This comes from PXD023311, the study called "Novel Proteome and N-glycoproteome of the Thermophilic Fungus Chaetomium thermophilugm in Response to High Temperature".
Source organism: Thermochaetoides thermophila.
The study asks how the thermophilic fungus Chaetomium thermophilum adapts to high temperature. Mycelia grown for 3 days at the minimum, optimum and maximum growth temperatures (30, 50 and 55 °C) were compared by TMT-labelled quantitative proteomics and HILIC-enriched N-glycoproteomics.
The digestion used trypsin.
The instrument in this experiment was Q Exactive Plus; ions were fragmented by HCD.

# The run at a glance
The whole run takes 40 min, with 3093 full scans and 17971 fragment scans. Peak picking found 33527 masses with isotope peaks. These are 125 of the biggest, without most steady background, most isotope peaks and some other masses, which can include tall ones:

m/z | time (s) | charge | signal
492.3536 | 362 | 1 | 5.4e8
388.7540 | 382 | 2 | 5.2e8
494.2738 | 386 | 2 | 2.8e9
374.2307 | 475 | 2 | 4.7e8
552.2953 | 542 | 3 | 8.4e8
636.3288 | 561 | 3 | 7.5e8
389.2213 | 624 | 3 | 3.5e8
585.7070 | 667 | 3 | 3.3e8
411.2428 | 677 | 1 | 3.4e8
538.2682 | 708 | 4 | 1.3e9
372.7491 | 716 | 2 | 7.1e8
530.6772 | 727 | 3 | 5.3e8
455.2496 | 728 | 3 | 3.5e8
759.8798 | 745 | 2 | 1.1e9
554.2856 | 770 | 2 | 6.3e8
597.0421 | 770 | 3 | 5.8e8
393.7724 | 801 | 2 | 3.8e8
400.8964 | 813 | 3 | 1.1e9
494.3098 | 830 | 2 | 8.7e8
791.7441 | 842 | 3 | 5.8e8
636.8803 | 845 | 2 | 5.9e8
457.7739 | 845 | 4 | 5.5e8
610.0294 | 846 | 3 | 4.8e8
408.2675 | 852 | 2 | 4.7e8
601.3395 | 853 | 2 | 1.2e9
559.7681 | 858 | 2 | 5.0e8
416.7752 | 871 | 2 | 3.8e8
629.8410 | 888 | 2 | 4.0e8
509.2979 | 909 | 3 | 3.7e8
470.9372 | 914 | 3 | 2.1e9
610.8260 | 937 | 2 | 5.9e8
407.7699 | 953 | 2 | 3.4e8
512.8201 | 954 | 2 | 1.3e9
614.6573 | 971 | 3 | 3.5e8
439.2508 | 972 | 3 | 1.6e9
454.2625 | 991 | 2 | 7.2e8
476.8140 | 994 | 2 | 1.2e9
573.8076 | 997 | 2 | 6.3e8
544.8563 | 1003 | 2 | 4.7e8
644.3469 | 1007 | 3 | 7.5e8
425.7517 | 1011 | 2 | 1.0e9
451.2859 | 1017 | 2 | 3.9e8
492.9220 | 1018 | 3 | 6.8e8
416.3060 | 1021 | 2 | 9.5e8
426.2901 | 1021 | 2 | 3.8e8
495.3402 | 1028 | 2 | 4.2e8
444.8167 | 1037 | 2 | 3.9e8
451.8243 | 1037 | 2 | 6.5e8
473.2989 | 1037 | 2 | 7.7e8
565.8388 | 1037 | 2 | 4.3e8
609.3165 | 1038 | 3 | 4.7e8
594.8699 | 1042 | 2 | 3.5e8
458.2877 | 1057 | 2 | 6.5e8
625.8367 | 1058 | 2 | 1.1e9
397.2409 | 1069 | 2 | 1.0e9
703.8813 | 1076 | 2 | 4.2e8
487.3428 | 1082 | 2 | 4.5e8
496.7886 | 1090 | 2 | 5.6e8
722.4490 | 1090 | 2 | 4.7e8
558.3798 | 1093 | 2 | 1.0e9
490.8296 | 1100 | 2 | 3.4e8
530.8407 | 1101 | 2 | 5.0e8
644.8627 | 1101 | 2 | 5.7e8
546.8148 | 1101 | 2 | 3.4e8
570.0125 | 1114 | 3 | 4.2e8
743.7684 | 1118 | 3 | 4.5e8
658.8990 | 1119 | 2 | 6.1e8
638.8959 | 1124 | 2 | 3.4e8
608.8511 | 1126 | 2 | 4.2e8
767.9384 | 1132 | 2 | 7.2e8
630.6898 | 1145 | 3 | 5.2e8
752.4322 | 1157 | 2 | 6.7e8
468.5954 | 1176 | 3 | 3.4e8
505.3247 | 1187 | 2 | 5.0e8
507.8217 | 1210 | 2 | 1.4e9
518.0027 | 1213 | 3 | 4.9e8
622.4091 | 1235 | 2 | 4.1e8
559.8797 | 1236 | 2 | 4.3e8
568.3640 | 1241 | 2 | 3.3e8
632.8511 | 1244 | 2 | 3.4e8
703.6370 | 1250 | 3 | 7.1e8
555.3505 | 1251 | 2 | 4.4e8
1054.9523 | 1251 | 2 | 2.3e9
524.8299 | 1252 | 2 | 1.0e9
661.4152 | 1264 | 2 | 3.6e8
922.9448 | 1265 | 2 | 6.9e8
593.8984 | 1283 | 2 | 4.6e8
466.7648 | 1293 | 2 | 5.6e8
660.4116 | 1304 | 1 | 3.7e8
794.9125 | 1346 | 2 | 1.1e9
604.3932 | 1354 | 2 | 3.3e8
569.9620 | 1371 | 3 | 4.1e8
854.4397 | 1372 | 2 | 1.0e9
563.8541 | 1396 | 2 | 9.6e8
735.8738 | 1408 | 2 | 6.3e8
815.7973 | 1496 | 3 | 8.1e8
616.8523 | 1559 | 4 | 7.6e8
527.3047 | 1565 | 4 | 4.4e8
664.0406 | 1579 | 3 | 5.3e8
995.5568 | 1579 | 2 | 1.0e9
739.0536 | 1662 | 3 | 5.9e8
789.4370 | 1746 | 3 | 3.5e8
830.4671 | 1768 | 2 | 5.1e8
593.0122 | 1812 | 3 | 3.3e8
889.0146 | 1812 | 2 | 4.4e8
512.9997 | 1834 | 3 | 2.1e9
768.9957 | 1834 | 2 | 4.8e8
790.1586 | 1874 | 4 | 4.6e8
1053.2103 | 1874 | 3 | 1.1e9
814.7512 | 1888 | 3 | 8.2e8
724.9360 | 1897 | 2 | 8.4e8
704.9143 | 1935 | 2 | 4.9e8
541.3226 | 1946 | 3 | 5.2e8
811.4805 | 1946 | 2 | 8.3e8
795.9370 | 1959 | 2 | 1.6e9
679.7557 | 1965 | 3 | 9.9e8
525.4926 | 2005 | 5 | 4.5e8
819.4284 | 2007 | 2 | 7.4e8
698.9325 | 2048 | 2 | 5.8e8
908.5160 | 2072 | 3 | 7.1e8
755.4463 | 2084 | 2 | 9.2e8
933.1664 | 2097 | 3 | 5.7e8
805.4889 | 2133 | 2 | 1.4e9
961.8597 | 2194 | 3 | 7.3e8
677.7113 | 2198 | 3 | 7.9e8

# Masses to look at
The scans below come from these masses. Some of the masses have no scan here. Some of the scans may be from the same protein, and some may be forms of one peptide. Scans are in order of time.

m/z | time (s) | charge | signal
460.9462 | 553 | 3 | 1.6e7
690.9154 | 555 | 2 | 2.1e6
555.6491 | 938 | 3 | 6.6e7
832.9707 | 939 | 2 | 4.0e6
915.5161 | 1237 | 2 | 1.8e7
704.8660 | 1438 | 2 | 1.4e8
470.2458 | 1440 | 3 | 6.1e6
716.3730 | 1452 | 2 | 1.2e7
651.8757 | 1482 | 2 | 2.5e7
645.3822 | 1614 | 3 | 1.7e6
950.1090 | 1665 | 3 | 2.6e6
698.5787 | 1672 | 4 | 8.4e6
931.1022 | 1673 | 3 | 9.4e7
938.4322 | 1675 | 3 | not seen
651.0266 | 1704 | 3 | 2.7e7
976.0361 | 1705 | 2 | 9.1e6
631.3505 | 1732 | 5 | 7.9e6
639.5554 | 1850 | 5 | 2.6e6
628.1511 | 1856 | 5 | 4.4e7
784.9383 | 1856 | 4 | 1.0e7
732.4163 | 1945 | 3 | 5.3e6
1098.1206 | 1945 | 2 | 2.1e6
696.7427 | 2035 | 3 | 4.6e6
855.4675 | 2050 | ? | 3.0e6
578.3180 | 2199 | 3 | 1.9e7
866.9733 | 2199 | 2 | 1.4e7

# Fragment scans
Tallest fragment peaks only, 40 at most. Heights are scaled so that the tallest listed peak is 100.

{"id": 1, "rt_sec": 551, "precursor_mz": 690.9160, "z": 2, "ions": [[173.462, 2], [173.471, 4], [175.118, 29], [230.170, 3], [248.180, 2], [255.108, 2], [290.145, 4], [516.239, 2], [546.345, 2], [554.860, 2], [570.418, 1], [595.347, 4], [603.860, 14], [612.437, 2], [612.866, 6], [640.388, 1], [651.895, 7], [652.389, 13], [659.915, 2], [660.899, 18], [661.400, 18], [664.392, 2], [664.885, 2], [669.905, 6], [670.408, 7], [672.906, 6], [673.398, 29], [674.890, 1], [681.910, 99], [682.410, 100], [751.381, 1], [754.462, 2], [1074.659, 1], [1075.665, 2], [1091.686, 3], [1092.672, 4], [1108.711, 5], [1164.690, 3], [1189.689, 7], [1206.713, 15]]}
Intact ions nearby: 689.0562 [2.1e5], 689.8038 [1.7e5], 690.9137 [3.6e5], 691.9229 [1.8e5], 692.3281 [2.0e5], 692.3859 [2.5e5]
Fragment assignments:
m/z 175.118: y1+ +R
m/z 290.145: y2+ +D
m/z 516.239: y4+ +PE
m/z 612.437: b3+ +(tmt)-LLR
m/z 1091.686: b7+
m/z 546.345: b7++
m/z 1206.713: b8+ +D
m/z 603.860: b8++
m/z 751.381: y6-H2O+
m/z 1074.659: b7-NH3+
m/z 1189.689: b8-NH3+
m/z 595.347: b8-NH3++
m/z 681.910: parent-H2O++
m/z 230.170: cleaved tag
m/z 682.410: parent-H2O++ isotope
m/z 1075.665: b7-NH3+ isotope
Putative peptide: (tmt)-LLRPRPEDR
Match confidence: fairly high, 90%

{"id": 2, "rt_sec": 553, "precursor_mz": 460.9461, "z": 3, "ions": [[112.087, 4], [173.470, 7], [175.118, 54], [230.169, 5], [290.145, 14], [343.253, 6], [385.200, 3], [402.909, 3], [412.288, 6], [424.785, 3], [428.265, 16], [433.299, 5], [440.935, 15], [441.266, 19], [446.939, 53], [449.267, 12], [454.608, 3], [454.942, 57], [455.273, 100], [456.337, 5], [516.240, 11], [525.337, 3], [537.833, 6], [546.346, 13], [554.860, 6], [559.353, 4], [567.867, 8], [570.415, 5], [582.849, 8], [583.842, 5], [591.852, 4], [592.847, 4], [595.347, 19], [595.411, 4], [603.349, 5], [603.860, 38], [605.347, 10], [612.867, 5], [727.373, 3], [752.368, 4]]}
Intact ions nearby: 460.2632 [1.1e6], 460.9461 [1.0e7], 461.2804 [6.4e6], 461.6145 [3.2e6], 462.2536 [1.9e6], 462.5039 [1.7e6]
The same neutral mass as scan 1, at another charge and at about the same time. Shared peaks include that scan's b7++, b8++, y1+, y2+ and y4+.
Fragment assignments:
m/z 175.118: y1+ +R
m/z 290.145: y2+ +D
m/z 516.240: y4+ +PE
m/z 385.200: y6++ +PR
m/z 343.253: b1+ +(tmt)-L
m/z 456.337: b2+ +L
m/z 433.299: b5++ +RPR
m/z 546.346: b7++ +PE
m/z 603.860: b8++ +D
m/z 752.368: y6-NH3+
m/z 595.411: b3-NH3+
m/z 424.785: b5-NH3++
m/z 537.833: b7-NH3++
m/z 595.347: b8-NH3++
m/z 454.942: parent-H2O+++
m/z 455.273: parent-NH3+++
m/z 112.087: R-NH3 immonium
m/z 230.169: cleaved tag
Putative peptide: (tmt)-LLRPRPEDR
Match confidence: high, 99%

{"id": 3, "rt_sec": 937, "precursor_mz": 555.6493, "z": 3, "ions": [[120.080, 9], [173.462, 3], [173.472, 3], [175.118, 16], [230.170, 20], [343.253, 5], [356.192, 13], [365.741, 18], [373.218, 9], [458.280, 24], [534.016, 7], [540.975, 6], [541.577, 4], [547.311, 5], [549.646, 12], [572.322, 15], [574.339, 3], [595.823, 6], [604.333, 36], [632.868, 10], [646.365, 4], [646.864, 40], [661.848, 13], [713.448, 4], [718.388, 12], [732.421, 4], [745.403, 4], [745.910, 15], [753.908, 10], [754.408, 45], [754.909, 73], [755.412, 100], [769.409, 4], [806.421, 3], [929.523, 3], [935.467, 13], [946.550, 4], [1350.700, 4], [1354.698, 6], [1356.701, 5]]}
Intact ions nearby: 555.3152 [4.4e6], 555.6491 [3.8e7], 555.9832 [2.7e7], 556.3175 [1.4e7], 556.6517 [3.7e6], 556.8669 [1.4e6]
Fragment assignments:
m/z 175.118: y1+ +R
m/z 373.218: y3+ +PT
m/z 365.741: y4++ +K(tmt)
m/z 946.550: y6+ +SE
m/z 547.311: y7++ +F
m/z 604.333: y8++ +N
m/z 661.848: y9++ +D
m/z 343.253: b1+ +(tmt)-I
m/z 458.280: b2+ +D
m/z 572.322: b3+ +N
m/z 806.421: b5+ +FS
m/z 935.467: b6+ +E
m/z 646.864: b7++ +K(tmt)
m/z 745.910: b9++ +PT
m/z 356.192: y3-NH3+
m/z 713.448: y4-NH3+
m/z 929.523: y6-NH3+
m/z 595.823: y8-NH3++
m/z 549.646: parent-H2O+++
m/z 574.339: int(SEK(tmt))
m/z 120.080: F immonium
m/z 230.170: cleaved tag
Putative peptide: (tmt)-IDNFSEK(tmt)PTR
Match confidence: high, 99%

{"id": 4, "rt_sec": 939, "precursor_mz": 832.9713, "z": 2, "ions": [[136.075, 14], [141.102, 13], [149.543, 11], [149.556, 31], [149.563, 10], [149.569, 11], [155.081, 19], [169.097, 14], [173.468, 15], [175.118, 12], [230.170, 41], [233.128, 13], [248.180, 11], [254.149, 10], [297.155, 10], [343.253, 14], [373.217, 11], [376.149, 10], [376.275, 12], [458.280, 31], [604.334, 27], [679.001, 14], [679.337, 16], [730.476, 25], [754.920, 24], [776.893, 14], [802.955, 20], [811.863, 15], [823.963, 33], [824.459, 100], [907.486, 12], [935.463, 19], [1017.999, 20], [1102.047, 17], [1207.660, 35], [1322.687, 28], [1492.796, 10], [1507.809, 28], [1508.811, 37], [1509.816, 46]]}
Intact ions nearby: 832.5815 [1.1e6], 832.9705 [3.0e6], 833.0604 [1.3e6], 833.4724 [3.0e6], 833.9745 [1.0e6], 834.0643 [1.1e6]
The same neutral mass as scan 3, at another charge and at about the same time. Recurring here: scan 3's b1+, b2+, b6+, y1+, y3+ and y8++.
Fragment assignments:
m/z 175.118: y1+ +R
m/z 373.217: y3+ +PT
m/z 730.476: y4+ +K(tmt)
m/z 1207.660: y8+
m/z 604.334: y8++
m/z 1322.687: y9+ +D
m/z 343.253: b1+ +(tmt)-I
m/z 458.280: b2+ +D
m/z 935.463: b6+
m/z 823.963: parent-H2O++
m/z 824.459: parent-NH3++
m/z 230.170: cleaved tag
Putative peptide: (tmt)-IDNFSEK(tmt)PTR
Match confidence: high, 99%

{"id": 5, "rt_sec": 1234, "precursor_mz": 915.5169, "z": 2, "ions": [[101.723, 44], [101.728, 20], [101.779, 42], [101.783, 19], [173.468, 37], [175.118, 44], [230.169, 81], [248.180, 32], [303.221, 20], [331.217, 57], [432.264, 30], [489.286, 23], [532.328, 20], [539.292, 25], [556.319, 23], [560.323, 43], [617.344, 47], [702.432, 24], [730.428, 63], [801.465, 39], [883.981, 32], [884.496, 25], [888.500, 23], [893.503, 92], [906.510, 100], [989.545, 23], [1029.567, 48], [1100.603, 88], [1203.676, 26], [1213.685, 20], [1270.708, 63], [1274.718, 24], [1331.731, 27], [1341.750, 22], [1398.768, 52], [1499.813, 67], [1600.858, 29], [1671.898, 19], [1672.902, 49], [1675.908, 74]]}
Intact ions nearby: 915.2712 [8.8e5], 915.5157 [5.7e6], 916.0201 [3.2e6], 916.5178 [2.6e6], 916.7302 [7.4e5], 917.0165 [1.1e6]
Fragment assignments: nothing assigned
Putative peptide: no reliable match

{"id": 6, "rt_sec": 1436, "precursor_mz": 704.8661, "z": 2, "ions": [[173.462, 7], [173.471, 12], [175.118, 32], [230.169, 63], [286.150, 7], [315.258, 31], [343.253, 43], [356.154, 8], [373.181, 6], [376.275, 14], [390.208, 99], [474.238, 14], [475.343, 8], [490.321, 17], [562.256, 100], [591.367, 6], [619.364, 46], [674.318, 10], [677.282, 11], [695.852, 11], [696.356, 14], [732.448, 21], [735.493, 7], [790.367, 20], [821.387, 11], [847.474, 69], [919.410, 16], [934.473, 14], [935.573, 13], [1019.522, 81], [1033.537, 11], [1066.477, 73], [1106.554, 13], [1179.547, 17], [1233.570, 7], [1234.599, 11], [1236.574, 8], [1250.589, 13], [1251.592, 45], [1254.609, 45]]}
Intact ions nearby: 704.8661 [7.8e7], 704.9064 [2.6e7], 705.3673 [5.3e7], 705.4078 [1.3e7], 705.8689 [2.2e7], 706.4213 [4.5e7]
Fragment assignments:
m/z 175.118: y1+ +R
m/z 390.208: y3+ +SQ
m/z 562.256: y5+ +GD
m/z 677.282: y6+ +D
m/z 790.367: y7+ +I
m/z 919.410: y8+ +E
m/z 1066.477: y9+ +F
m/z 343.253: b1+ +(tmt)-I
m/z 490.321: b2+ +F
m/z 619.364: b3+ +E
m/z 732.448: b4+ +I
m/z 847.474: b5+ +D
m/z 1019.522: b7+ +GD
m/z 1106.554: b8+ +S
m/z 286.150: y2-NH3+
m/z 373.181: y3-NH3+
m/z 315.258: a1+
m/z 591.367: a3+
m/z 696.356: parent-NH3++
m/z 230.169: cleaved tag
Putative peptide: (tmt)-IFEIDGDSQR
Match confidence: high, 99%

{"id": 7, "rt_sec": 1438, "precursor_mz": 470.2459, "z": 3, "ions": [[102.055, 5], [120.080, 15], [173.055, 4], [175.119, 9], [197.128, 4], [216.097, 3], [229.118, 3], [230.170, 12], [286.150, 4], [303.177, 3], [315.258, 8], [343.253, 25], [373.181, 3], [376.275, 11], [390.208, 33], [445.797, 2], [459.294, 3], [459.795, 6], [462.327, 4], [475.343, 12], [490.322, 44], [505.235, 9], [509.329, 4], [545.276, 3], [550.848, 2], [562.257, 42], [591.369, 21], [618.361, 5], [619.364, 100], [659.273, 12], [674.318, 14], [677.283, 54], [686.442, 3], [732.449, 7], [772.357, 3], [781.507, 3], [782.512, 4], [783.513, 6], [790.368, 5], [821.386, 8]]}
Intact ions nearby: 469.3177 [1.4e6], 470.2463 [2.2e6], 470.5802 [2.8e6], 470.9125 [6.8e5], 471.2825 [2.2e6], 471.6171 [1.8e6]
The same neutral mass as scan 6, at another charge and at about the same time. The peaks in common include that scan's b2+, b3+, b4+, y1+, y3+, y5+, y6+ and y7+.
Fragment assignments:
m/z 175.119: y1+ +R
m/z 303.177: y2+ +Q
m/z 390.208: y3+ +S
m/z 505.235: y4+ +D
m/z 562.257: y5+ +G
m/z 677.283: y6+ +D
m/z 790.368: y7+ +I
m/z 343.253: b1+ +(tmt)-I
m/z 490.322: b2+ +F
m/z 619.364: b3+ +E
m/z 732.449: b4+ +I
m/z 286.150: y2-NH3+
m/z 373.181: y3-NH3+
m/z 659.273: y6-H2O+
m/z 772.357: y7-H2O+
m/z 315.258: a1+
m/z 462.327: a2+
m/z 591.369: a3+
m/z 173.055: int(DG)
m/z 216.097: int(SQ)
m/z 229.118: int(ID)
m/z 102.055: E immonium
m/z 120.080: F immonium
m/z 230.170: cleaved tag
Putative peptide: (tmt)-IFEIDGDSQR
Match confidence: high, 99%

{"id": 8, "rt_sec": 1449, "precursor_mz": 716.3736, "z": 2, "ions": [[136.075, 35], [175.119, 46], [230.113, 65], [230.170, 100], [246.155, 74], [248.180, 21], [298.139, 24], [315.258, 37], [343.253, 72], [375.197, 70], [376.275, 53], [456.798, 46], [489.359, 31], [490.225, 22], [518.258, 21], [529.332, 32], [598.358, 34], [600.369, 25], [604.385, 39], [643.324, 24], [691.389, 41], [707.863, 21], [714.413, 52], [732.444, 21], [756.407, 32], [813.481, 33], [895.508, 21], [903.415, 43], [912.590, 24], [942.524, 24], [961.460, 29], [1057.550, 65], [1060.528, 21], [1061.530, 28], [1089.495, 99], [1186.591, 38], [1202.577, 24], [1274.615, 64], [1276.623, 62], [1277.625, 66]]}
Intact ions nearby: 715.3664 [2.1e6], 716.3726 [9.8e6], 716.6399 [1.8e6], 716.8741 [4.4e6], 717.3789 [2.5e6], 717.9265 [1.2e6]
Fragment assignments:
m/z 175.119: y1+ +R
m/z 246.155: y2+ +A
m/z 375.197: y3+ +E
m/z 490.225: y4+ +D
m/z 903.415: y8+
m/z 1089.495: y9+ +W
m/z 343.253: b1+ +(tmt)-L
m/z 529.332: b2+ +W
m/z 600.369: b3+ +A
m/z 714.413: b4+ +N
m/z 813.481: b5+ +V
m/z 942.524: b6+ +E
m/z 1057.550: b7+ +D
m/z 1186.591: b8+ +E
m/z 315.258: a1+
m/z 707.863: parent-NH3++
m/z 230.170: cleaved tag
Putative peptide: (tmt)-LWANVEDEAR
Match confidence: high, 99%

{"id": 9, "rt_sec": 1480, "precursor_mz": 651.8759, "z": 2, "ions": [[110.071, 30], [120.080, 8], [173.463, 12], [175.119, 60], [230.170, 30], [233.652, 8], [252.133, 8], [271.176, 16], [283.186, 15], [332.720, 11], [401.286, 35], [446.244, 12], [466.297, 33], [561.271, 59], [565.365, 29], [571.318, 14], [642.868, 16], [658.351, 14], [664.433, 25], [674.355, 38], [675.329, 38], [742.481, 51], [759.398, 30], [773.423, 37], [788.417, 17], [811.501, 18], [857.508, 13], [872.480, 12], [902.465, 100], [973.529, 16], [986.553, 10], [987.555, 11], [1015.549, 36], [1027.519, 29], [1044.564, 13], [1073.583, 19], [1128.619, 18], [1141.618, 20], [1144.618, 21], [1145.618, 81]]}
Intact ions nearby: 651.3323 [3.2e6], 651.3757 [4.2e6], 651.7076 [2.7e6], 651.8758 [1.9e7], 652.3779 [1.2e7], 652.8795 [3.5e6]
Fragment assignments:
m/z 175.119: y1+ +R
m/z 401.286: y3+ +II
m/z 742.481: y6+ +IVE
m/z 857.508: y7+ +D
m/z 986.553: y8+ +E
m/z 446.244: b2+ +(tmt)-SE
m/z 561.271: b3+ +D
m/z 674.355: b4+ +I
m/z 773.423: b5+ +V
m/z 902.465: b6+ +E
m/z 1015.549: b7+ +I
m/z 271.176: y2-NH3+
m/z 987.555: a7+
m/z 642.868: parent-H2O++
m/z 230.170: cleaved tag
Putative peptide: (tmt)-SEDIVEIIR
Match confidence: high, 99%
Likely also present: (tmt)-VHVVFPATITSPGLER/3 at m/z 651.38, with b2+ 466.297, b3+ 565.365, y5+ 571.318, y6+ 658.351, b4+ 664.433, y7+ 759.398, b5+ 811.501, y8+ 872.480, y9+ 973.529, y10+ 1044.564, y11+ 1141.618

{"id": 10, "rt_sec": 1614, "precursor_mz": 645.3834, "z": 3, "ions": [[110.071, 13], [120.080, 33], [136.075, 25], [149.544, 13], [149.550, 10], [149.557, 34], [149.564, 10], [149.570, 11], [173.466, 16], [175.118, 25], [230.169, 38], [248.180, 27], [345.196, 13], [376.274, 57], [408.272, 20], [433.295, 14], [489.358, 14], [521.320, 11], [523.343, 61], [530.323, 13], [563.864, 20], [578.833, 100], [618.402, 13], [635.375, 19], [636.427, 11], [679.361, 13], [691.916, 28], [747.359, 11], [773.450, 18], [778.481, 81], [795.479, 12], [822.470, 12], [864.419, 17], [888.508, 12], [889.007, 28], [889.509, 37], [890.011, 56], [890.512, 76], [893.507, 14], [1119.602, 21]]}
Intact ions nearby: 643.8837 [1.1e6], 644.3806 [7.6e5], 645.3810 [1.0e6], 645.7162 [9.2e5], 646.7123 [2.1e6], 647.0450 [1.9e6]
Fragment assignments:
m/z 175.118: y1+ +R
m/z 778.481: y6+
m/z 893.507: y7+ +N(deam)
m/z 1119.602: y9+ +PE
m/z 795.479: y11++ +LK(tmt)
m/z 345.196: b1+ +(tmt)-D
m/z 408.272: b3++ +LK(tmt)
m/z 521.320: b5++ +PE
m/z 578.833: b6++ +N(deam)
m/z 635.375: b7++ +L
m/z 691.916: b8++ +L
m/z 773.450: b9++ +Y
m/z 136.075: Y immonium
m/z 230.169: cleaved tag
Putative peptide: (tmt)-DLK(tmt)PEN(deam)LLYLTR
Match confidence: high, 99%

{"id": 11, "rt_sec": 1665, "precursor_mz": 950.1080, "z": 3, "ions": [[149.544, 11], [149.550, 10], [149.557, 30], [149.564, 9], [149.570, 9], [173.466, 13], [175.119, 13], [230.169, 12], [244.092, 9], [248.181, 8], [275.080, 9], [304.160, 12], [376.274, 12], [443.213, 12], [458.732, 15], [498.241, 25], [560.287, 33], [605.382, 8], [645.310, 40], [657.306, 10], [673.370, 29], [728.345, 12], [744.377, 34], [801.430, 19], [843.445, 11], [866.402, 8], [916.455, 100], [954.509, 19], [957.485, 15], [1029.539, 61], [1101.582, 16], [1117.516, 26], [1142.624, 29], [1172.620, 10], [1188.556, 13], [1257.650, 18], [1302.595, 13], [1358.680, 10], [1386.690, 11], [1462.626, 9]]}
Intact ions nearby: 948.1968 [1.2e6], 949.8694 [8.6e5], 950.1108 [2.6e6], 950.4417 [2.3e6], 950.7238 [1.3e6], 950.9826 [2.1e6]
Fragment assignments:
m/z 175.119: y1+ +R
m/z 304.160: y2+ +E
m/z 498.241: y3+ +H(cam)
m/z 645.310: y4+ +F
m/z 744.377: y5+ +V
m/z 843.445: y6+ +V
m/z 957.485: y7+ +N
m/z 1117.516: y8+ +C(cam)
m/z 1188.556: y9+ +A
m/z 1302.595: y10+ +N
m/z 1462.626: y11+ +C(cam)
m/z 560.287: b3+ +(tmt)-SEN
m/z 673.370: b4+ +L
m/z 801.430: b5+ +Q
m/z 916.455: b6+ +D
m/z 1029.539: b7+ +L
m/z 1142.624: b8+ +I
m/z 1257.650: b9+ +D
m/z 1386.690: b10+ +E
m/z 244.092: int(EN)
m/z 275.080: int(C(cam)N)
m/z 230.169: cleaved tag
Putative peptide: (tmt)-SENLQDLIDEC(cam)NAC(cam)NVVFH(cam)ER
Match confidence: fairly high, 90%

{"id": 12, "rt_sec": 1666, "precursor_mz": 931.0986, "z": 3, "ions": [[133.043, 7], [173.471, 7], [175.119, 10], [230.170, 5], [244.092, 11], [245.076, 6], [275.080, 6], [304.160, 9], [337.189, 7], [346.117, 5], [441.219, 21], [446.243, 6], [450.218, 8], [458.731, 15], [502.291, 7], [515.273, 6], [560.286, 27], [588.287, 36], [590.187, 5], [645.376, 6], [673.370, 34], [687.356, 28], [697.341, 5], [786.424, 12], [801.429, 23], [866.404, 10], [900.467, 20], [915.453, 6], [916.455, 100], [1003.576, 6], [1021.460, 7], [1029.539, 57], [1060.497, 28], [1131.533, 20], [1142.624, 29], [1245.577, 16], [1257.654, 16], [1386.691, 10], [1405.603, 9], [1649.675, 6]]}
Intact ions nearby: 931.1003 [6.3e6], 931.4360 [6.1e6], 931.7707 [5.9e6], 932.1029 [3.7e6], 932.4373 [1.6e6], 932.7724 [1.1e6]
Compared with scan 11, the neutral mass is about 57.03 Da lighter. Shared peaks include scan 11's b5+, b6+, b7+, b8+, b9+, b10+, y1+ and y2+. Shifted by that mass: that scan's y3+ to 441.219, y4+ to 588.287, y5+ to 687.356, y6+ to 786.424, y7+ to 900.467.
Fragment assignments:
m/z 175.119: y1+ +R
m/z 304.160: y2+ +E
m/z 441.219: y3+ +H
m/z 588.287: y4+ +F
m/z 687.356: y5+ +V
m/z 786.424: y6+ +V
m/z 900.467: y7+ +N
m/z 1060.497: y8+ +C(cam)
m/z 1131.533: y9+ +A
m/z 1245.577: y10+ +N
m/z 1405.603: y11+ +C(cam)
m/z 1649.675: y13+ +DE
m/z 446.243: b2+ +(tmt)-SE
m/z 560.286: b3+ +N
m/z 673.370: b4+ +L
m/z 801.429: b5+ +Q
m/z 916.455: b6+ +D
m/z 1029.539: b7+ +L
m/z 1142.624: b8+ +I
m/z 1257.654: b9+ +D
m/z 1386.691: b10+ +E
m/z 645.376: a4+
m/z 244.092: int(EN)
m/z 245.076: int(DE)
m/z 275.080: int(C(cam)N)
m/z 346.117: int(C(cam)NA)
m/z 133.043: C(cam) immonium
m/z 230.170: cleaved tag
Putative peptide: (tmt)-SENLQDLIDEC(cam)NAC(cam)NVVFHER
Match confidence: high, 99%

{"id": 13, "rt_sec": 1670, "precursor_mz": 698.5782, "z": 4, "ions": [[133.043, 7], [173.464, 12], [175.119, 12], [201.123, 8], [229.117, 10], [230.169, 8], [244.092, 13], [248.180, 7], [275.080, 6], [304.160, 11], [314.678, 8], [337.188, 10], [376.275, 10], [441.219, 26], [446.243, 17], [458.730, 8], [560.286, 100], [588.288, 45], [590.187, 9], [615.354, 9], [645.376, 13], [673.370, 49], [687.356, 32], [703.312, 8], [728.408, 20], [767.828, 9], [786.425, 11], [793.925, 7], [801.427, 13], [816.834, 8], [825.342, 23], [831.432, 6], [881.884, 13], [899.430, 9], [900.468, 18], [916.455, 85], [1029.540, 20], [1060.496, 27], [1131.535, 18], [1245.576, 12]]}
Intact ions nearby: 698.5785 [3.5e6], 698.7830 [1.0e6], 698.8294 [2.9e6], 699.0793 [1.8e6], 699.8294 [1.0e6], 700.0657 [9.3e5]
The same neutral mass as scan 12, in a different charge state and at about the same time. Recurring here: that scan's y3+, y4+, y5+, y6+, y7+, y8+, y9+ and y10+.
Fragment assignments:
m/z 175.119: y1+ +R
m/z 304.160: y2+ +E
m/z 441.219: y3+ +H
m/z 588.288: y4+ +F
m/z 687.356: y5+ +V
m/z 786.425: y6+ +V
m/z 900.468: y7+ +N
m/z 1060.496: y8+ +C(cam)
m/z 1131.535: y9+ +A
m/z 1245.576: y10+ +N
m/z 703.312: y11++ +C(cam)
m/z 767.828: y12++ +E
m/z 825.342: y13++ +D
m/z 881.884: y14++ +I
m/z 446.243: b2+ +(tmt)-SE
m/z 560.286: b3+ +N
m/z 673.370: b4+ +L
m/z 801.427: b5+ +Q
m/z 916.455: b6+ +D
m/z 1029.540: b7+ +L
m/z 816.834: y13-NH3++
m/z 899.430: b6-NH3+
m/z 645.376: a4+
m/z 201.123: int(DL-CO)
m/z 229.117: int(DL)
m/z 244.092: int(EN)
m/z 275.080: int(C(cam)N)
m/z 133.043: C(cam) immonium
m/z 230.169: cleaved tag
Putative peptide: (tmt)-SENLQDLIDEC(cam)NAC(cam)NVVFHER
Match confidence: high, 99%

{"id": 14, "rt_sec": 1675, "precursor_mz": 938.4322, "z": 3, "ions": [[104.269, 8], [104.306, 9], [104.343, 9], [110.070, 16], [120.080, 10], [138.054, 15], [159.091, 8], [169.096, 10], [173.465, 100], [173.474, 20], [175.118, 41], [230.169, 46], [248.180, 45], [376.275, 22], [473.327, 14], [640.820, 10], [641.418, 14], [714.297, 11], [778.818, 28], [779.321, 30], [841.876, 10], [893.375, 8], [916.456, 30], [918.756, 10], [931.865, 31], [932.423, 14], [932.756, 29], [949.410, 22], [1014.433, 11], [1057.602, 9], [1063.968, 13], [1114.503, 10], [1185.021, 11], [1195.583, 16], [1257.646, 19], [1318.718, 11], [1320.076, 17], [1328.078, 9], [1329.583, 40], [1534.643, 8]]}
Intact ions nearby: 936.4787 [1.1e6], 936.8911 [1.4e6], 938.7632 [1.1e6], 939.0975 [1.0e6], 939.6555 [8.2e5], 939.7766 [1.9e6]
Fragment assignments:
m/z 175.118: y1+ +R
m/z 778.818: y12++
m/z 949.410: y15++ +LID
m/z 916.456: b6+
m/z 1257.646: b9+ +LID
m/z 1320.076: b20++
m/z 1114.503: y9-NH3+
m/z 932.423: parent-H2O+++
m/z 932.756: parent-NH3+++
m/z 110.070: H immonium
m/z 120.080: F immonium
m/z 230.169: cleaved tag
m/z 779.321: y12++ isotope
Putative peptide: (tmt)-SENLQDLIDEC(cam)NAC(cam)NVVFHER + a sodium ion in place of a proton (+21.982 Da) (site open)
Match confidence: very low, 25%

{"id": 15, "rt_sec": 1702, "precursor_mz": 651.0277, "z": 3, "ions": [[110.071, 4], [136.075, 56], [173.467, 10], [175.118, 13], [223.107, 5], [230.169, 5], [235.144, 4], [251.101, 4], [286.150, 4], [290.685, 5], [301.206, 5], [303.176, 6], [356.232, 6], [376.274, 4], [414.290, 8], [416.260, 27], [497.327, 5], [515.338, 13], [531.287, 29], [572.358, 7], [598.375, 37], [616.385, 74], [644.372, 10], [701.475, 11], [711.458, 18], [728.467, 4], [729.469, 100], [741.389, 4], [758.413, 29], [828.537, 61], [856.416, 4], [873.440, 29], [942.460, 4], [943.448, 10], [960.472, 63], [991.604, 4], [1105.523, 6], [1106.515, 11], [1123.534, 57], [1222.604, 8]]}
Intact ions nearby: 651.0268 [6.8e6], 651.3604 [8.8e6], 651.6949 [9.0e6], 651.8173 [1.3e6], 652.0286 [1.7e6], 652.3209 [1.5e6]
Fragment assignments:
m/z 175.118: y1+ +R
m/z 303.176: y2+ +Q
m/z 416.260: y3+ +L
m/z 531.287: y4+ +D
m/z 644.372: y5+ +I
m/z 758.413: y6+ +N
m/z 873.440: y7+ +D
m/z 960.472: y8+ +S
m/z 1123.534: y9+ +Y
m/z 1222.604: y10+ +V
m/z 301.206: b1+ +(tmt)-A
m/z 414.290: b2+ +L
m/z 515.338: b3+ +T
m/z 616.385: b4+ +T
m/z 729.469: b5+ +L
m/z 828.537: b6+ +V
m/z 991.604: b7+ +Y
m/z 286.150: y2-NH3+
m/z 741.389: y6-NH3+
m/z 856.416: y7-NH3+
m/z 942.460: y8-H2O+
m/z 943.448: y8-NH3+
m/z 1105.523: y9-H2O+
m/z 1106.515: y9-NH3+
m/z 497.327: b3-H2O+
m/z 598.375: b4-H2O+
m/z 711.458: b5-H2O+
m/z 701.475: a5+
m/z 223.107: int(YS-CO)
m/z 251.101: int(YS)
m/z 136.075: Y immonium
m/z 230.169: cleaved tag
Putative peptide: (tmt)-ALTTLVYSDNIDLQR
Match confidence: high, 99%

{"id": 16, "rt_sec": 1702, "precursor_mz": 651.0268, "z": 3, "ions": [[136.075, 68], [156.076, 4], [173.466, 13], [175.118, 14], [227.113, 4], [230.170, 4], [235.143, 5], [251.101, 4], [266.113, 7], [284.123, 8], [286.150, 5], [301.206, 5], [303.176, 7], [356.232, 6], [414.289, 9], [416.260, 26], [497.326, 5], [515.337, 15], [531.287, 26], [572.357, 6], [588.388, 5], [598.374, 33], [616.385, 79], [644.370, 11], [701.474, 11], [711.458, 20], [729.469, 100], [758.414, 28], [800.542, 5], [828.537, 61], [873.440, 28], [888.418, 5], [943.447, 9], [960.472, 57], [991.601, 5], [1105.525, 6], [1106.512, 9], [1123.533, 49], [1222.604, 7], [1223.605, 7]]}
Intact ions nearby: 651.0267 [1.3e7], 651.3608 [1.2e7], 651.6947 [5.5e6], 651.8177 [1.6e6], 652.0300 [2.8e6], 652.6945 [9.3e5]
The same precursor as scan 15 and at about the same time. The peaks in common include that scan's y3+, y4+, y5+, y6+, y7+, y8+, y9+ and y10+.
Fragment assignments:
m/z 175.118: y1+ +R
m/z 303.176: y2+ +Q
m/z 416.260: y3+ +L
m/z 531.287: y4+ +D
m/z 644.370: y5+ +I
m/z 758.414: y6+ +N
m/z 873.440: y7+ +D
m/z 960.472: y8+ +S
m/z 1123.533: y9+ +Y
m/z 1222.604: y10+ +V
m/z 301.206: b1+ +(tmt)-A
m/z 414.289: b2+ +L
m/z 515.337: b3+ +T
m/z 616.385: b4+ +T
m/z 729.469: b5+ +L
m/z 828.537: b6+ +V
m/z 991.601: b7+ +Y
m/z 286.150: y2-NH3+
m/z 943.447: y8-NH3+
m/z 1105.525: y9-H2O+
m/z 1106.512: y9-NH3+
m/z 497.326: b3-H2O+
m/z 598.374: b4-H2O+
m/z 711.458: b5-H2O+
m/z 588.388: a4+
m/z 701.474: a5+
m/z 800.542: a6+
m/z 251.101: int(YS)
m/z 136.075: Y immonium
m/z 230.170: cleaved tag
m/z 1223.605: y10+ isotope
Putative peptide: (tmt)-ALTTLVYSDNIDLQR
Match confidence: high, 99%

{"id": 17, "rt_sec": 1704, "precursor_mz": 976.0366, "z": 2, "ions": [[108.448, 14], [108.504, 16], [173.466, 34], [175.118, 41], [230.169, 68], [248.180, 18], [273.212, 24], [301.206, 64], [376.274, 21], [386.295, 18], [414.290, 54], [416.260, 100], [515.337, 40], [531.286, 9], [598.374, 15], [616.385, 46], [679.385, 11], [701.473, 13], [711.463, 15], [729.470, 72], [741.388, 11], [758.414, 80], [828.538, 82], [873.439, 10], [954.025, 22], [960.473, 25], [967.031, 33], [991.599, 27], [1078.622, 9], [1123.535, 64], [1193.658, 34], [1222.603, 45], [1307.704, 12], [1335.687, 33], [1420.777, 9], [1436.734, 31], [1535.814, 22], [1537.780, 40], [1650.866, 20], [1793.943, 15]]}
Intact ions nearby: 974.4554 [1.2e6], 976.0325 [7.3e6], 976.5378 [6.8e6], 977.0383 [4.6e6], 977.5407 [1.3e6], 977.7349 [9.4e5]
Same neutral mass as scan 16, in a different charge state and at about the same time. Shared peaks include that scan's y1+, y3+, y4+, y6+, y7+, y8+, y9+ and y10+.
Fragment assignments:
m/z 175.118: y1+ +R
m/z 416.260: y3+ +LQ
m/z 531.286: y4+ +D
m/z 758.414: y6+ +NI
m/z 873.439: y7+ +D
m/z 960.473: y8+ +S
m/z 1123.535: y9+ +Y
m/z 1222.603: y10+ +V
m/z 1335.687: y11+ +L
m/z 1436.734: y12+ +T
m/z 1537.780: y13+ +T
m/z 1650.866: y14+ +L
m/z 301.206: b1+ +(tmt)-A
m/z 414.290: b2+ +L
m/z 515.337: b3+ +T
m/z 616.385: b4+ +T
m/z 729.470: b5+ +L
m/z 828.538: b6+ +V
m/z 991.599: b7+ +Y
m/z 1078.622: b8+ +S
m/z 1193.658: b9+ +D
m/z 1307.704: b10+ +N
m/z 1420.777: b11+ +I
m/z 1535.814: b12+ +D
m/z 741.388: y6-NH3+
m/z 598.374: b4-H2O+
m/z 711.463: b5-H2O+
m/z 273.212: a1+
m/z 386.295: a2+
m/z 701.473: a5+
m/z 967.031: parent-H2O++
m/z 230.169: cleaved tag
Putative peptide: (tmt)-ALTTLVYSDNIDLQR
Match confidence: high, 99%

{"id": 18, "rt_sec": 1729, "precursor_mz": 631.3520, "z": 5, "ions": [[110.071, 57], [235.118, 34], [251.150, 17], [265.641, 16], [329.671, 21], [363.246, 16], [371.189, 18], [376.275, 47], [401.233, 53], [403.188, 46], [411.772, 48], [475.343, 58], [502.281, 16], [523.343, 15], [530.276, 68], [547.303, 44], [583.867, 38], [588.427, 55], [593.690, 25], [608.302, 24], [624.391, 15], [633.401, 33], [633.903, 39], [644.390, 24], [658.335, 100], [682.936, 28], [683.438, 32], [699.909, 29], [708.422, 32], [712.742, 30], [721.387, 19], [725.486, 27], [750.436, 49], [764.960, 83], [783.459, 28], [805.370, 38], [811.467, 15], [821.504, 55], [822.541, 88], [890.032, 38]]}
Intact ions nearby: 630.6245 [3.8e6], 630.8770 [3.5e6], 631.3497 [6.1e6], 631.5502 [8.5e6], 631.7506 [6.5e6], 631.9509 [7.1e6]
Fragment assignments:
m/z 376.275: y1+ +K(tmt)
m/z 475.343: y2+ +V
m/z 588.427: y3+ +I
m/z 725.486: y4+ +H
m/z 363.246: y4++
m/z 822.541: y5+ +P
m/z 411.772: y5++
m/z 644.390: y9++
m/z 708.422: y10++ +Q
m/z 764.960: y11++ +L
m/z 821.504: y12++ +L
m/z 890.032: y13++ +H
m/z 593.690: y13+++
m/z 712.742: y16+++ +DEL
m/z 750.436: y17+++ +L
m/z 783.459: y18+++ +V
m/z 401.233: b2+ +(tmt)-GN
m/z 530.276: b3+ +E
m/z 658.335: b4+ +Q
m/z 805.370: b5+ +M(ox)
m/z 699.909: y10-NH3++
m/z 502.281: a3+
m/z 235.118: int(HP)
m/z 251.150: int(LH)
m/z 110.071: H immonium
Putative peptide: (tmt)-GNEQM(ox)VLDELHLLQTLNHPHIVK(tmt)
Match confidence: high, 99%

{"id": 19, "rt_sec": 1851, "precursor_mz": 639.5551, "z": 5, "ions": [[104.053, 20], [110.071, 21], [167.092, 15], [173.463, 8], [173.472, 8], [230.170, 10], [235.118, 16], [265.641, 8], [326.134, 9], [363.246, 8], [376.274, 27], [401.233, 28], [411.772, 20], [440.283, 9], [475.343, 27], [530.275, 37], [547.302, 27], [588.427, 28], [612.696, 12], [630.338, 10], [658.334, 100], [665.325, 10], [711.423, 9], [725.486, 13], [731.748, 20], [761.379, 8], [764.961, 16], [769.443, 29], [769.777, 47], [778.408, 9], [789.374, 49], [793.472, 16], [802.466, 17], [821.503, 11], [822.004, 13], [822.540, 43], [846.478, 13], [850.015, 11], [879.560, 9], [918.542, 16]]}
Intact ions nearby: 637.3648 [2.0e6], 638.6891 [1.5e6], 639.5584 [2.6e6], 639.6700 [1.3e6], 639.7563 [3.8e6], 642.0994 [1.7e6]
Fragment assignments:
m/z 376.274: y1+ +K(tmt)
m/z 475.343: y2+ +V
m/z 588.427: y3+ +I
m/z 725.486: y4+ +H
m/z 363.246: y4++
m/z 822.540: y5+ +P
m/z 411.772: y5++
m/z 764.961: y11++
m/z 821.503: y12++ +L
m/z 918.542: y13++ +H(cam)
m/z 612.696: y13+++
m/z 731.748: y16+++ +DEL
m/z 769.443: y17+++ +L
m/z 802.466: y18+++ +V
m/z 401.233: b2+ +(tmt)-GN
m/z 530.275: b3+ +E
m/z 658.334: b4+ +Q
m/z 789.374: b5+ +M
m/z 630.338: a4+
m/z 761.379: a5+
m/z 235.118: int(HP)
m/z 104.053: M immonium
m/z 110.071: H immonium
m/z 230.170: cleaved tag
m/z 769.777: y17+++ isotope
m/z 822.004: y12++ isotope
Putative peptide: (tmt)-GNEQMVLDELH(cam)LLQTLNHPHIVK(tmt)
Match confidence: very low, 35%
Competing matches: (tmt)-GNEQMVLDELHLLQTLNH(cam)PHIVK(tmt), very low, 30%

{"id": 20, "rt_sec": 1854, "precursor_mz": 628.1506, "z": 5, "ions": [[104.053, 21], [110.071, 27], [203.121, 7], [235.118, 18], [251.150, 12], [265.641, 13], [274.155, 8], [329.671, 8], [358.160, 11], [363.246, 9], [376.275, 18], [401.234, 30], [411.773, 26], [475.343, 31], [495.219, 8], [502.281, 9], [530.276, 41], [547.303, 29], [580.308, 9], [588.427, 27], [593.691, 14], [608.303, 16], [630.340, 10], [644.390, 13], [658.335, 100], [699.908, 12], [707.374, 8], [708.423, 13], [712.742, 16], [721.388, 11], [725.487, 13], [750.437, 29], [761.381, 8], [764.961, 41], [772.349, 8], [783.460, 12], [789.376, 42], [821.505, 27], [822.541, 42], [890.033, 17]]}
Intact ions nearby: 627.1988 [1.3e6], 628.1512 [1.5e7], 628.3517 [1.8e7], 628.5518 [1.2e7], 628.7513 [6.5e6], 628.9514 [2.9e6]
Against scan 18, the neutral mass is about 16.01 Da lighter. The peaks in common include that scan's y10++, y11++, y12++, y13++, y13+++, y16+++, y17+++ and y18+++. Moved by the same mass: scan 18's b5+ to 789.376.
Fragment assignments:
m/z 376.275: y1+ +K(tmt)
m/z 475.343: y2+ +V
m/z 588.427: y3+ +I
m/z 725.487: y4+ +H
m/z 363.246: y4++
m/z 822.541: y5+ +P
m/z 411.773: y5++
m/z 644.390: y9++
m/z 708.423: y10++ +Q
m/z 764.961: y11++ +L
m/z 821.505: y12++ +L
m/z 890.033: y13++ +H
m/z 593.691: y13+++
m/z 712.742: y16+++ +DEL
m/z 750.437: y17+++ +L
m/z 783.460: y18+++ +V
m/z 401.234: b2+ +(tmt)-GN
m/z 530.276: b3+ +E
m/z 658.335: b4+ +Q
m/z 789.376: b5+ +M
m/z 699.908: y10-NH3++
m/z 772.349: b5-NH3+
m/z 502.281: a3+
m/z 630.340: a4+
m/z 761.381: a5+
m/z 235.118: int(HP)
m/z 251.150: int(LH)
m/z 358.160: int(LDE)
m/z 495.219: int(DELH)
m/z 104.053: M immonium
m/z 110.071: H immonium
Putative peptide: (tmt)-GNEQMVLDELHLLQTLNHPHIVK(tmt)
Match confidence: high, 99%

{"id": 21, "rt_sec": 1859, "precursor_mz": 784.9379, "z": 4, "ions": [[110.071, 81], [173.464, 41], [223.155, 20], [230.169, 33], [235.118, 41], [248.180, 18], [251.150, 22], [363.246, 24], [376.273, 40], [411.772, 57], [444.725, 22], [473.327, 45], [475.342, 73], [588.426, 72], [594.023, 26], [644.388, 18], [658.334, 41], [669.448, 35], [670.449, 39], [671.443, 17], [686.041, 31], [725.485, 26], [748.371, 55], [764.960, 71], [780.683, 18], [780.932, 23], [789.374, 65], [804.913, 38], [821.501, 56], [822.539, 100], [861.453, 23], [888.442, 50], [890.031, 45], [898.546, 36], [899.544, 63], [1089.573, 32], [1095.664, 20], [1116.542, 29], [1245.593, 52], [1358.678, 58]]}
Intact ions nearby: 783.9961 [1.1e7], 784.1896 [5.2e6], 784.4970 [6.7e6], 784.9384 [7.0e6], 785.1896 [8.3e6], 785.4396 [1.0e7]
The same neutral mass as scan 20, in a different charge state and at about the same time. Recurring here: that scan's y4+, y4++, y5+, y5++, y9++, y11++, y12++ and y13++.
Fragment assignments:
m/z 376.273: y1+ +K(tmt)
m/z 475.342: y2+ +V
m/z 588.426: y3+ +I
m/z 725.485: y4+ +H
m/z 363.246: y4++
m/z 822.539: y5+ +P
m/z 411.772: y5++
m/z 644.388: y9++
m/z 764.960: y11++ +LQ
m/z 821.501: y12++ +L
m/z 890.031: y13++ +H
m/z 658.334: b4+
m/z 789.374: b5+ +M
m/z 888.442: b6+ +V
m/z 1116.542: b8+ +LD
m/z 1245.593: b9+ +E
m/z 1358.678: b10+ +L
m/z 748.371: b11++ +H
m/z 804.913: b12++ +L
m/z 861.453: b13++ +L
m/z 1089.573: b17++
m/z 780.683: parent-NH3++++
m/z 223.155: int(LH-CO)
m/z 235.118: int(HP)
m/z 251.150: int(LH)
m/z 110.071: H immonium
m/z 230.169: cleaved tag
m/z 780.932: parent-NH3++++ isotope
Putative peptide: (tmt)-GNEQMVLDELHLLQTLNHPHIVK(tmt)
Match confidence: high, 99%

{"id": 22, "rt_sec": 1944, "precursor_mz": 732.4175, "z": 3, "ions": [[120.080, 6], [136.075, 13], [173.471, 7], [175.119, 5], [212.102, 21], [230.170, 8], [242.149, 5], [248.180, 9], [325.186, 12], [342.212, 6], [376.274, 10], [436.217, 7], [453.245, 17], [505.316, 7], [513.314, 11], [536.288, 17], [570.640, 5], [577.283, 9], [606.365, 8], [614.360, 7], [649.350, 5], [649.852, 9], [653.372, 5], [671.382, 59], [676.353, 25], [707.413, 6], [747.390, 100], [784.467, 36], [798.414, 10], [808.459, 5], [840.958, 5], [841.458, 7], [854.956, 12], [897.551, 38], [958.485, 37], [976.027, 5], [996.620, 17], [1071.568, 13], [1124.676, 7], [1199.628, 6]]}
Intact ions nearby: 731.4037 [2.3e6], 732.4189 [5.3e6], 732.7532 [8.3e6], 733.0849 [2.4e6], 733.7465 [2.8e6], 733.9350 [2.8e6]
Fragment assignments:
m/z 175.119: y1+ +R
m/z 513.314: y5+
m/z 614.360: y6+ +T
m/z 671.382: y7+ +G
m/z 784.467: y8+ +L
m/z 897.551: y9+ +I
m/z 996.620: y10+ +V
m/z 1124.676: y11+ +Q
m/z 577.283: b3+ +(tmt)-MSE
m/z 676.353: b4+ +V
m/z 747.390: b5+ +A
m/z 958.485: b7+ +PN
m/z 1071.568: b8+ +L
m/z 1199.628: b9+ +Q
m/z 653.372: y7-H2O+
m/z 212.102: int(PN)
m/z 242.149: int(LQ)
m/z 325.186: int(PNL)
m/z 453.245: int(PNLQ)
m/z 230.170: cleaved tag
Putative peptide: (tmt)-MSEVAPNLQVILGTPVAAR
Match confidence: high, 99%

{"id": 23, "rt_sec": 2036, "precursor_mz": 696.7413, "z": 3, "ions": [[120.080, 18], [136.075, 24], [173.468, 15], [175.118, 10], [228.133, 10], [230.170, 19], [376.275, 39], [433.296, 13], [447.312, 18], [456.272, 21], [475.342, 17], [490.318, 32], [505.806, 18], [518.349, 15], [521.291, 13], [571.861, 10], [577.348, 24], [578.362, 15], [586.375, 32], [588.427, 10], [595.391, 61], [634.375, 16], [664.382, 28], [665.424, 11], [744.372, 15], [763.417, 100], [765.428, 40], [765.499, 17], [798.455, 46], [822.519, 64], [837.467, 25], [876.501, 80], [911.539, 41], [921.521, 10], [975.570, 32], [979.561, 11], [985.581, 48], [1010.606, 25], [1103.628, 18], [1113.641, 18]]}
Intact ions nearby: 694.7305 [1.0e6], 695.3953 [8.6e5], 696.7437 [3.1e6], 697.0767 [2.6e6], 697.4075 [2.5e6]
Fragment assignments:
m/z 175.118: y1+ +R
m/z 595.391: y5+
m/z 765.499: y7+ +GL
m/z 822.519: y8+ +G
m/z 985.581: y9+ +Y
m/z 1113.641: y10+ +Q
m/z 521.291: b2+ +(tmt)-YQ
m/z 634.375: b3+ +L
m/z 763.417: b4+ +E
m/z 876.501: b5+ +I
m/z 975.570: b6+ +V
m/z 1103.628: b7+ +Q
m/z 578.362: y5-NH3+
m/z 228.133: int(VQ)
m/z 136.075: Y immonium
m/z 230.170: cleaved tag
Putative peptide: (tmt)-YQLEIVQYGGLPPLLR
Match confidence: high, 99%

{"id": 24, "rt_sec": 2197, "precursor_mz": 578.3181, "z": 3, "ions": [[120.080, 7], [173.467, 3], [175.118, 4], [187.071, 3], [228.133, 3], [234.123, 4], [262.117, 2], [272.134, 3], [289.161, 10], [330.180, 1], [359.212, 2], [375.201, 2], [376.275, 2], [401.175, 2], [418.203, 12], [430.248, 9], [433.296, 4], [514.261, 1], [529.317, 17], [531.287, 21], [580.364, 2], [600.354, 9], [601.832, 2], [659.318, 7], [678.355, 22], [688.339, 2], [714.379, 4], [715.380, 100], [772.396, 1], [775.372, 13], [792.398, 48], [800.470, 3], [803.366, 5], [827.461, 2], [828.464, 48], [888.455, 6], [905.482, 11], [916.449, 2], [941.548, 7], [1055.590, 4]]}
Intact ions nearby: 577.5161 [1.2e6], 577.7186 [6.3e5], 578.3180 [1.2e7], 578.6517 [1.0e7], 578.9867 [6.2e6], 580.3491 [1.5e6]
Fragment assignments:
m/z 175.118: y1+ +R
m/z 289.161: y2+ +N
m/z 418.203: y3+ +E
m/z 531.287: y4+ +L
m/z 678.355: y5+ +F
m/z 792.398: y6+ +N
m/z 905.482: y7+ +L
m/z 359.212: b1+ +(tmt)-E
m/z 430.248: b2+ +A
m/z 529.317: b3+ +V
m/z 600.354: b4+ +A
m/z 715.380: b5+ +D
m/z 828.464: b6+ +L
m/z 941.548: b7+ +L
m/z 1055.590: b8+ +N
m/z 272.134: y2-NH3+
m/z 401.175: y3-NH3+
m/z 514.261: y4-NH3+
m/z 775.372: y6-NH3+
m/z 888.455: y7-NH3+
m/z 800.470: a6+
m/z 187.071: int(AD)
m/z 228.133: int(LN)
m/z 234.123: int(NF-CO)
m/z 262.117: int(NF)
m/z 375.201: int(LNF)
m/z 120.080: F immonium
Putative peptide: (tmt)-EAVADLLNFLENR
Match confidence: high, 99%

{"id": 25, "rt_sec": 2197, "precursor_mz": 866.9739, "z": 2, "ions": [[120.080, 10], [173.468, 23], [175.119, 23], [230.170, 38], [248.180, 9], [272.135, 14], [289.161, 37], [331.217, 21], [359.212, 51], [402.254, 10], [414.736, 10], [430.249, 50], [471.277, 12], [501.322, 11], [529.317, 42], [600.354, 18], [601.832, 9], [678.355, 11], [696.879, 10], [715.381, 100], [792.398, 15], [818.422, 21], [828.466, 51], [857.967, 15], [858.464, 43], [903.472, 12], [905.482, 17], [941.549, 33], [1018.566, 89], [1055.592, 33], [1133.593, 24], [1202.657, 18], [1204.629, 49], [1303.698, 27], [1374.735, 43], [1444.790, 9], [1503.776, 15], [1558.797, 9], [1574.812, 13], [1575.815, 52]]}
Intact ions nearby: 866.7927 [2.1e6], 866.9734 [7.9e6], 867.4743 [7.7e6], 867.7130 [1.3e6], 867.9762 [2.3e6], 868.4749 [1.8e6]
The same neutral mass as scan 24, in a different charge state and at about the same time. Shared peaks include that scan's b6+, b7+, b8+, y1+, y2+, y5+, y6+ and y7+.
Fragment assignments:
m/z 175.119: y1+ +R
m/z 289.161: y2+ +N
m/z 678.355: y5+ +FLE
m/z 792.398: y6+ +N
m/z 905.482: y7+ +L
m/z 1018.566: y8+ +L
m/z 1133.593: y9+ +D
m/z 1204.629: y10+ +A
m/z 1303.698: y11+ +V
m/z 1374.735: y12+ +A
m/z 359.212: b1+ +(tmt)-E
m/z 430.249: b2+ +A
m/z 529.317: b3+ +V
m/z 600.354: b4+ +A
m/z 715.381: b5+ +D
m/z 828.466: b6+ +L
m/z 941.549: b7+ +L
m/z 1055.592: b8+ +N
m/z 1202.657: b9+ +F
m/z 1444.790: b11+ +LE
m/z 272.135: y2-NH3+
m/z 331.217: a1+
m/z 402.254: a2+
m/z 501.322: a3+
m/z 857.967: parent-H2O++
m/z 858.464: parent-NH3++
m/z 120.080: F immonium
m/z 230.170: cleaved tag
Putative peptide: (tmt)-EAVADLLNFLENR
Match confidence: high, 99%

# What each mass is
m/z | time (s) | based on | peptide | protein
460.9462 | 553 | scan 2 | (tmt)-LLRPRPEDR | calcium/calmodulin-dependent protein kinase (G0SCM6)
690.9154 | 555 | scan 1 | (tmt)-LLRPRPEDR | calcium/calmodulin-dependent protein kinase (G0SCM6)
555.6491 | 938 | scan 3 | (tmt)-IDNFSEK(tmt)PTR | Nucleolar protein 56 (G0S2U4)
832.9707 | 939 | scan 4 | (tmt)-IDNFSEK(tmt)PTR | Nucleolar protein 56 (G0S2U4)
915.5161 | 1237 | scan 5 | unknown | -
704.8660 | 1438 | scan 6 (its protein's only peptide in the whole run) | (tmt)-IFEIDGDSQR | SEC13 (rests on one peptide)
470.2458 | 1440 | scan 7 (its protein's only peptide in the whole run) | (tmt)-IFEIDGDSQR | SEC13 (rests on one peptide)
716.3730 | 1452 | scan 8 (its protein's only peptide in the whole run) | (tmt)-LWANVEDEAR | Tyrosine--tRNA ligase (G0SD63) (rests on one peptide)
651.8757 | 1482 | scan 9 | (tmt)-SEDIVEIIR | Vacuolar protein 8 (G0S7V6)
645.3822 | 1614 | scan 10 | (tmt)-DLK(tmt)PEN(deam)LLYLTR | calcium/calmodulin-dependent protein kinase (G0SCM6)
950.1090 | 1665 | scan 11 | (tmt)-SENLQDLIDEC(cam)NAC(cam)NVVFH(cam)ER | calcium/calmodulin-dependent protein kinase (G0SCM6)
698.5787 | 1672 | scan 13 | (tmt)-SENLQDLIDEC(cam)NAC(cam)NVVFHER | calcium/calmodulin-dependent protein kinase (G0SCM6)
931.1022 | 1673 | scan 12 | (tmt)-SENLQDLIDEC(cam)NAC(cam)NVVFHER | calcium/calmodulin-dependent protein kinase (G0SCM6)
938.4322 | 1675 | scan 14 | (tmt)-SENLQDLIDEC(cam)NAC(cam)NVVFHER and a sodium ion in place of a proton (+21.982 Da), position not fixed by the fragments (only a guess) | calcium/calmodulin-dependent protein kinase (G0SCM6), if the peptide is right
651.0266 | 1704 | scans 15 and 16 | (tmt)-ALTTLVYSDNIDLQR | Vacuolar protein 8 (G0S7V6)
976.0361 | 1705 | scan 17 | (tmt)-ALTTLVYSDNIDLQR | Vacuolar protein 8 (G0S7V6)
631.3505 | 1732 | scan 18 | (tmt)-GNEQM(ox)VLDELHLLQTLNHPHIVK(tmt) | calcium/calmodulin-dependent protein kinase (G0SCM6)
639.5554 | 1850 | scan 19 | (tmt)-GNEQMVLDELH(cam)LLQTLNHPHIVK(tmt) (only a guess) | calcium/calmodulin-dependent protein kinase (G0SCM6), if the peptide is right
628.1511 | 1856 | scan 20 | (tmt)-GNEQMVLDELHLLQTLNHPHIVK(tmt) | calcium/calmodulin-dependent protein kinase (G0SCM6)
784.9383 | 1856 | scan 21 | (tmt)-GNEQMVLDELHLLQTLNHPHIVK(tmt) | calcium/calmodulin-dependent protein kinase (G0SCM6)
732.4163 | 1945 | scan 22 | (tmt)-MSEVAPNLQVILGTPVAAR | Nucleolar protein 56 (G0S2U4)
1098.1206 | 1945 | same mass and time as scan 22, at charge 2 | (tmt)-MSEVAPNLQVILGTPVAAR | Nucleolar protein 56 (G0S2U4)
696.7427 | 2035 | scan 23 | (tmt)-YQLEIVQYGGLPPLLR | Vacuolar protein 8 (G0S7V6)
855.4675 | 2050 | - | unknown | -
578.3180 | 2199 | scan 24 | (tmt)-EAVADLLNFLENR | Vacuolar protein 8 (G0S7V6)
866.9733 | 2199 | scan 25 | (tmt)-EAVADLLNFLENR | Vacuolar protein 8 (G0S7V6)

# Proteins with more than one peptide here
- Scans 1, 2, 10, 11, 12, 13, 18, 20 and 21: 4 peptides of calcium/calmodulin-dependent protein kinase (CTHT_0057770, G0SCM6, Chaetomium thermophilum). These scans cover residues 59-81, 142-153, 222-242 and 258-266 of its 413 residues. Scans 14 and 19 may belong here too.
- Scans 3, 4 and 22: 2 peptides of Nucleolar protein 56 (CTHT_0018510, G0S2U4, Chaetomium thermophilum). These scans cover residues 299-317 and 392-401 of its 523 residues.
- Scans 9, 15, 16, 17, 23, 24 and 25: 4 peptides of Vacuolar protein 8 (CTHT_0028960, G0S7V6, Chaetomium thermophilum). These scans cover residues 28-40, 53-67, 286-301 and 502-510 of its 554 residues.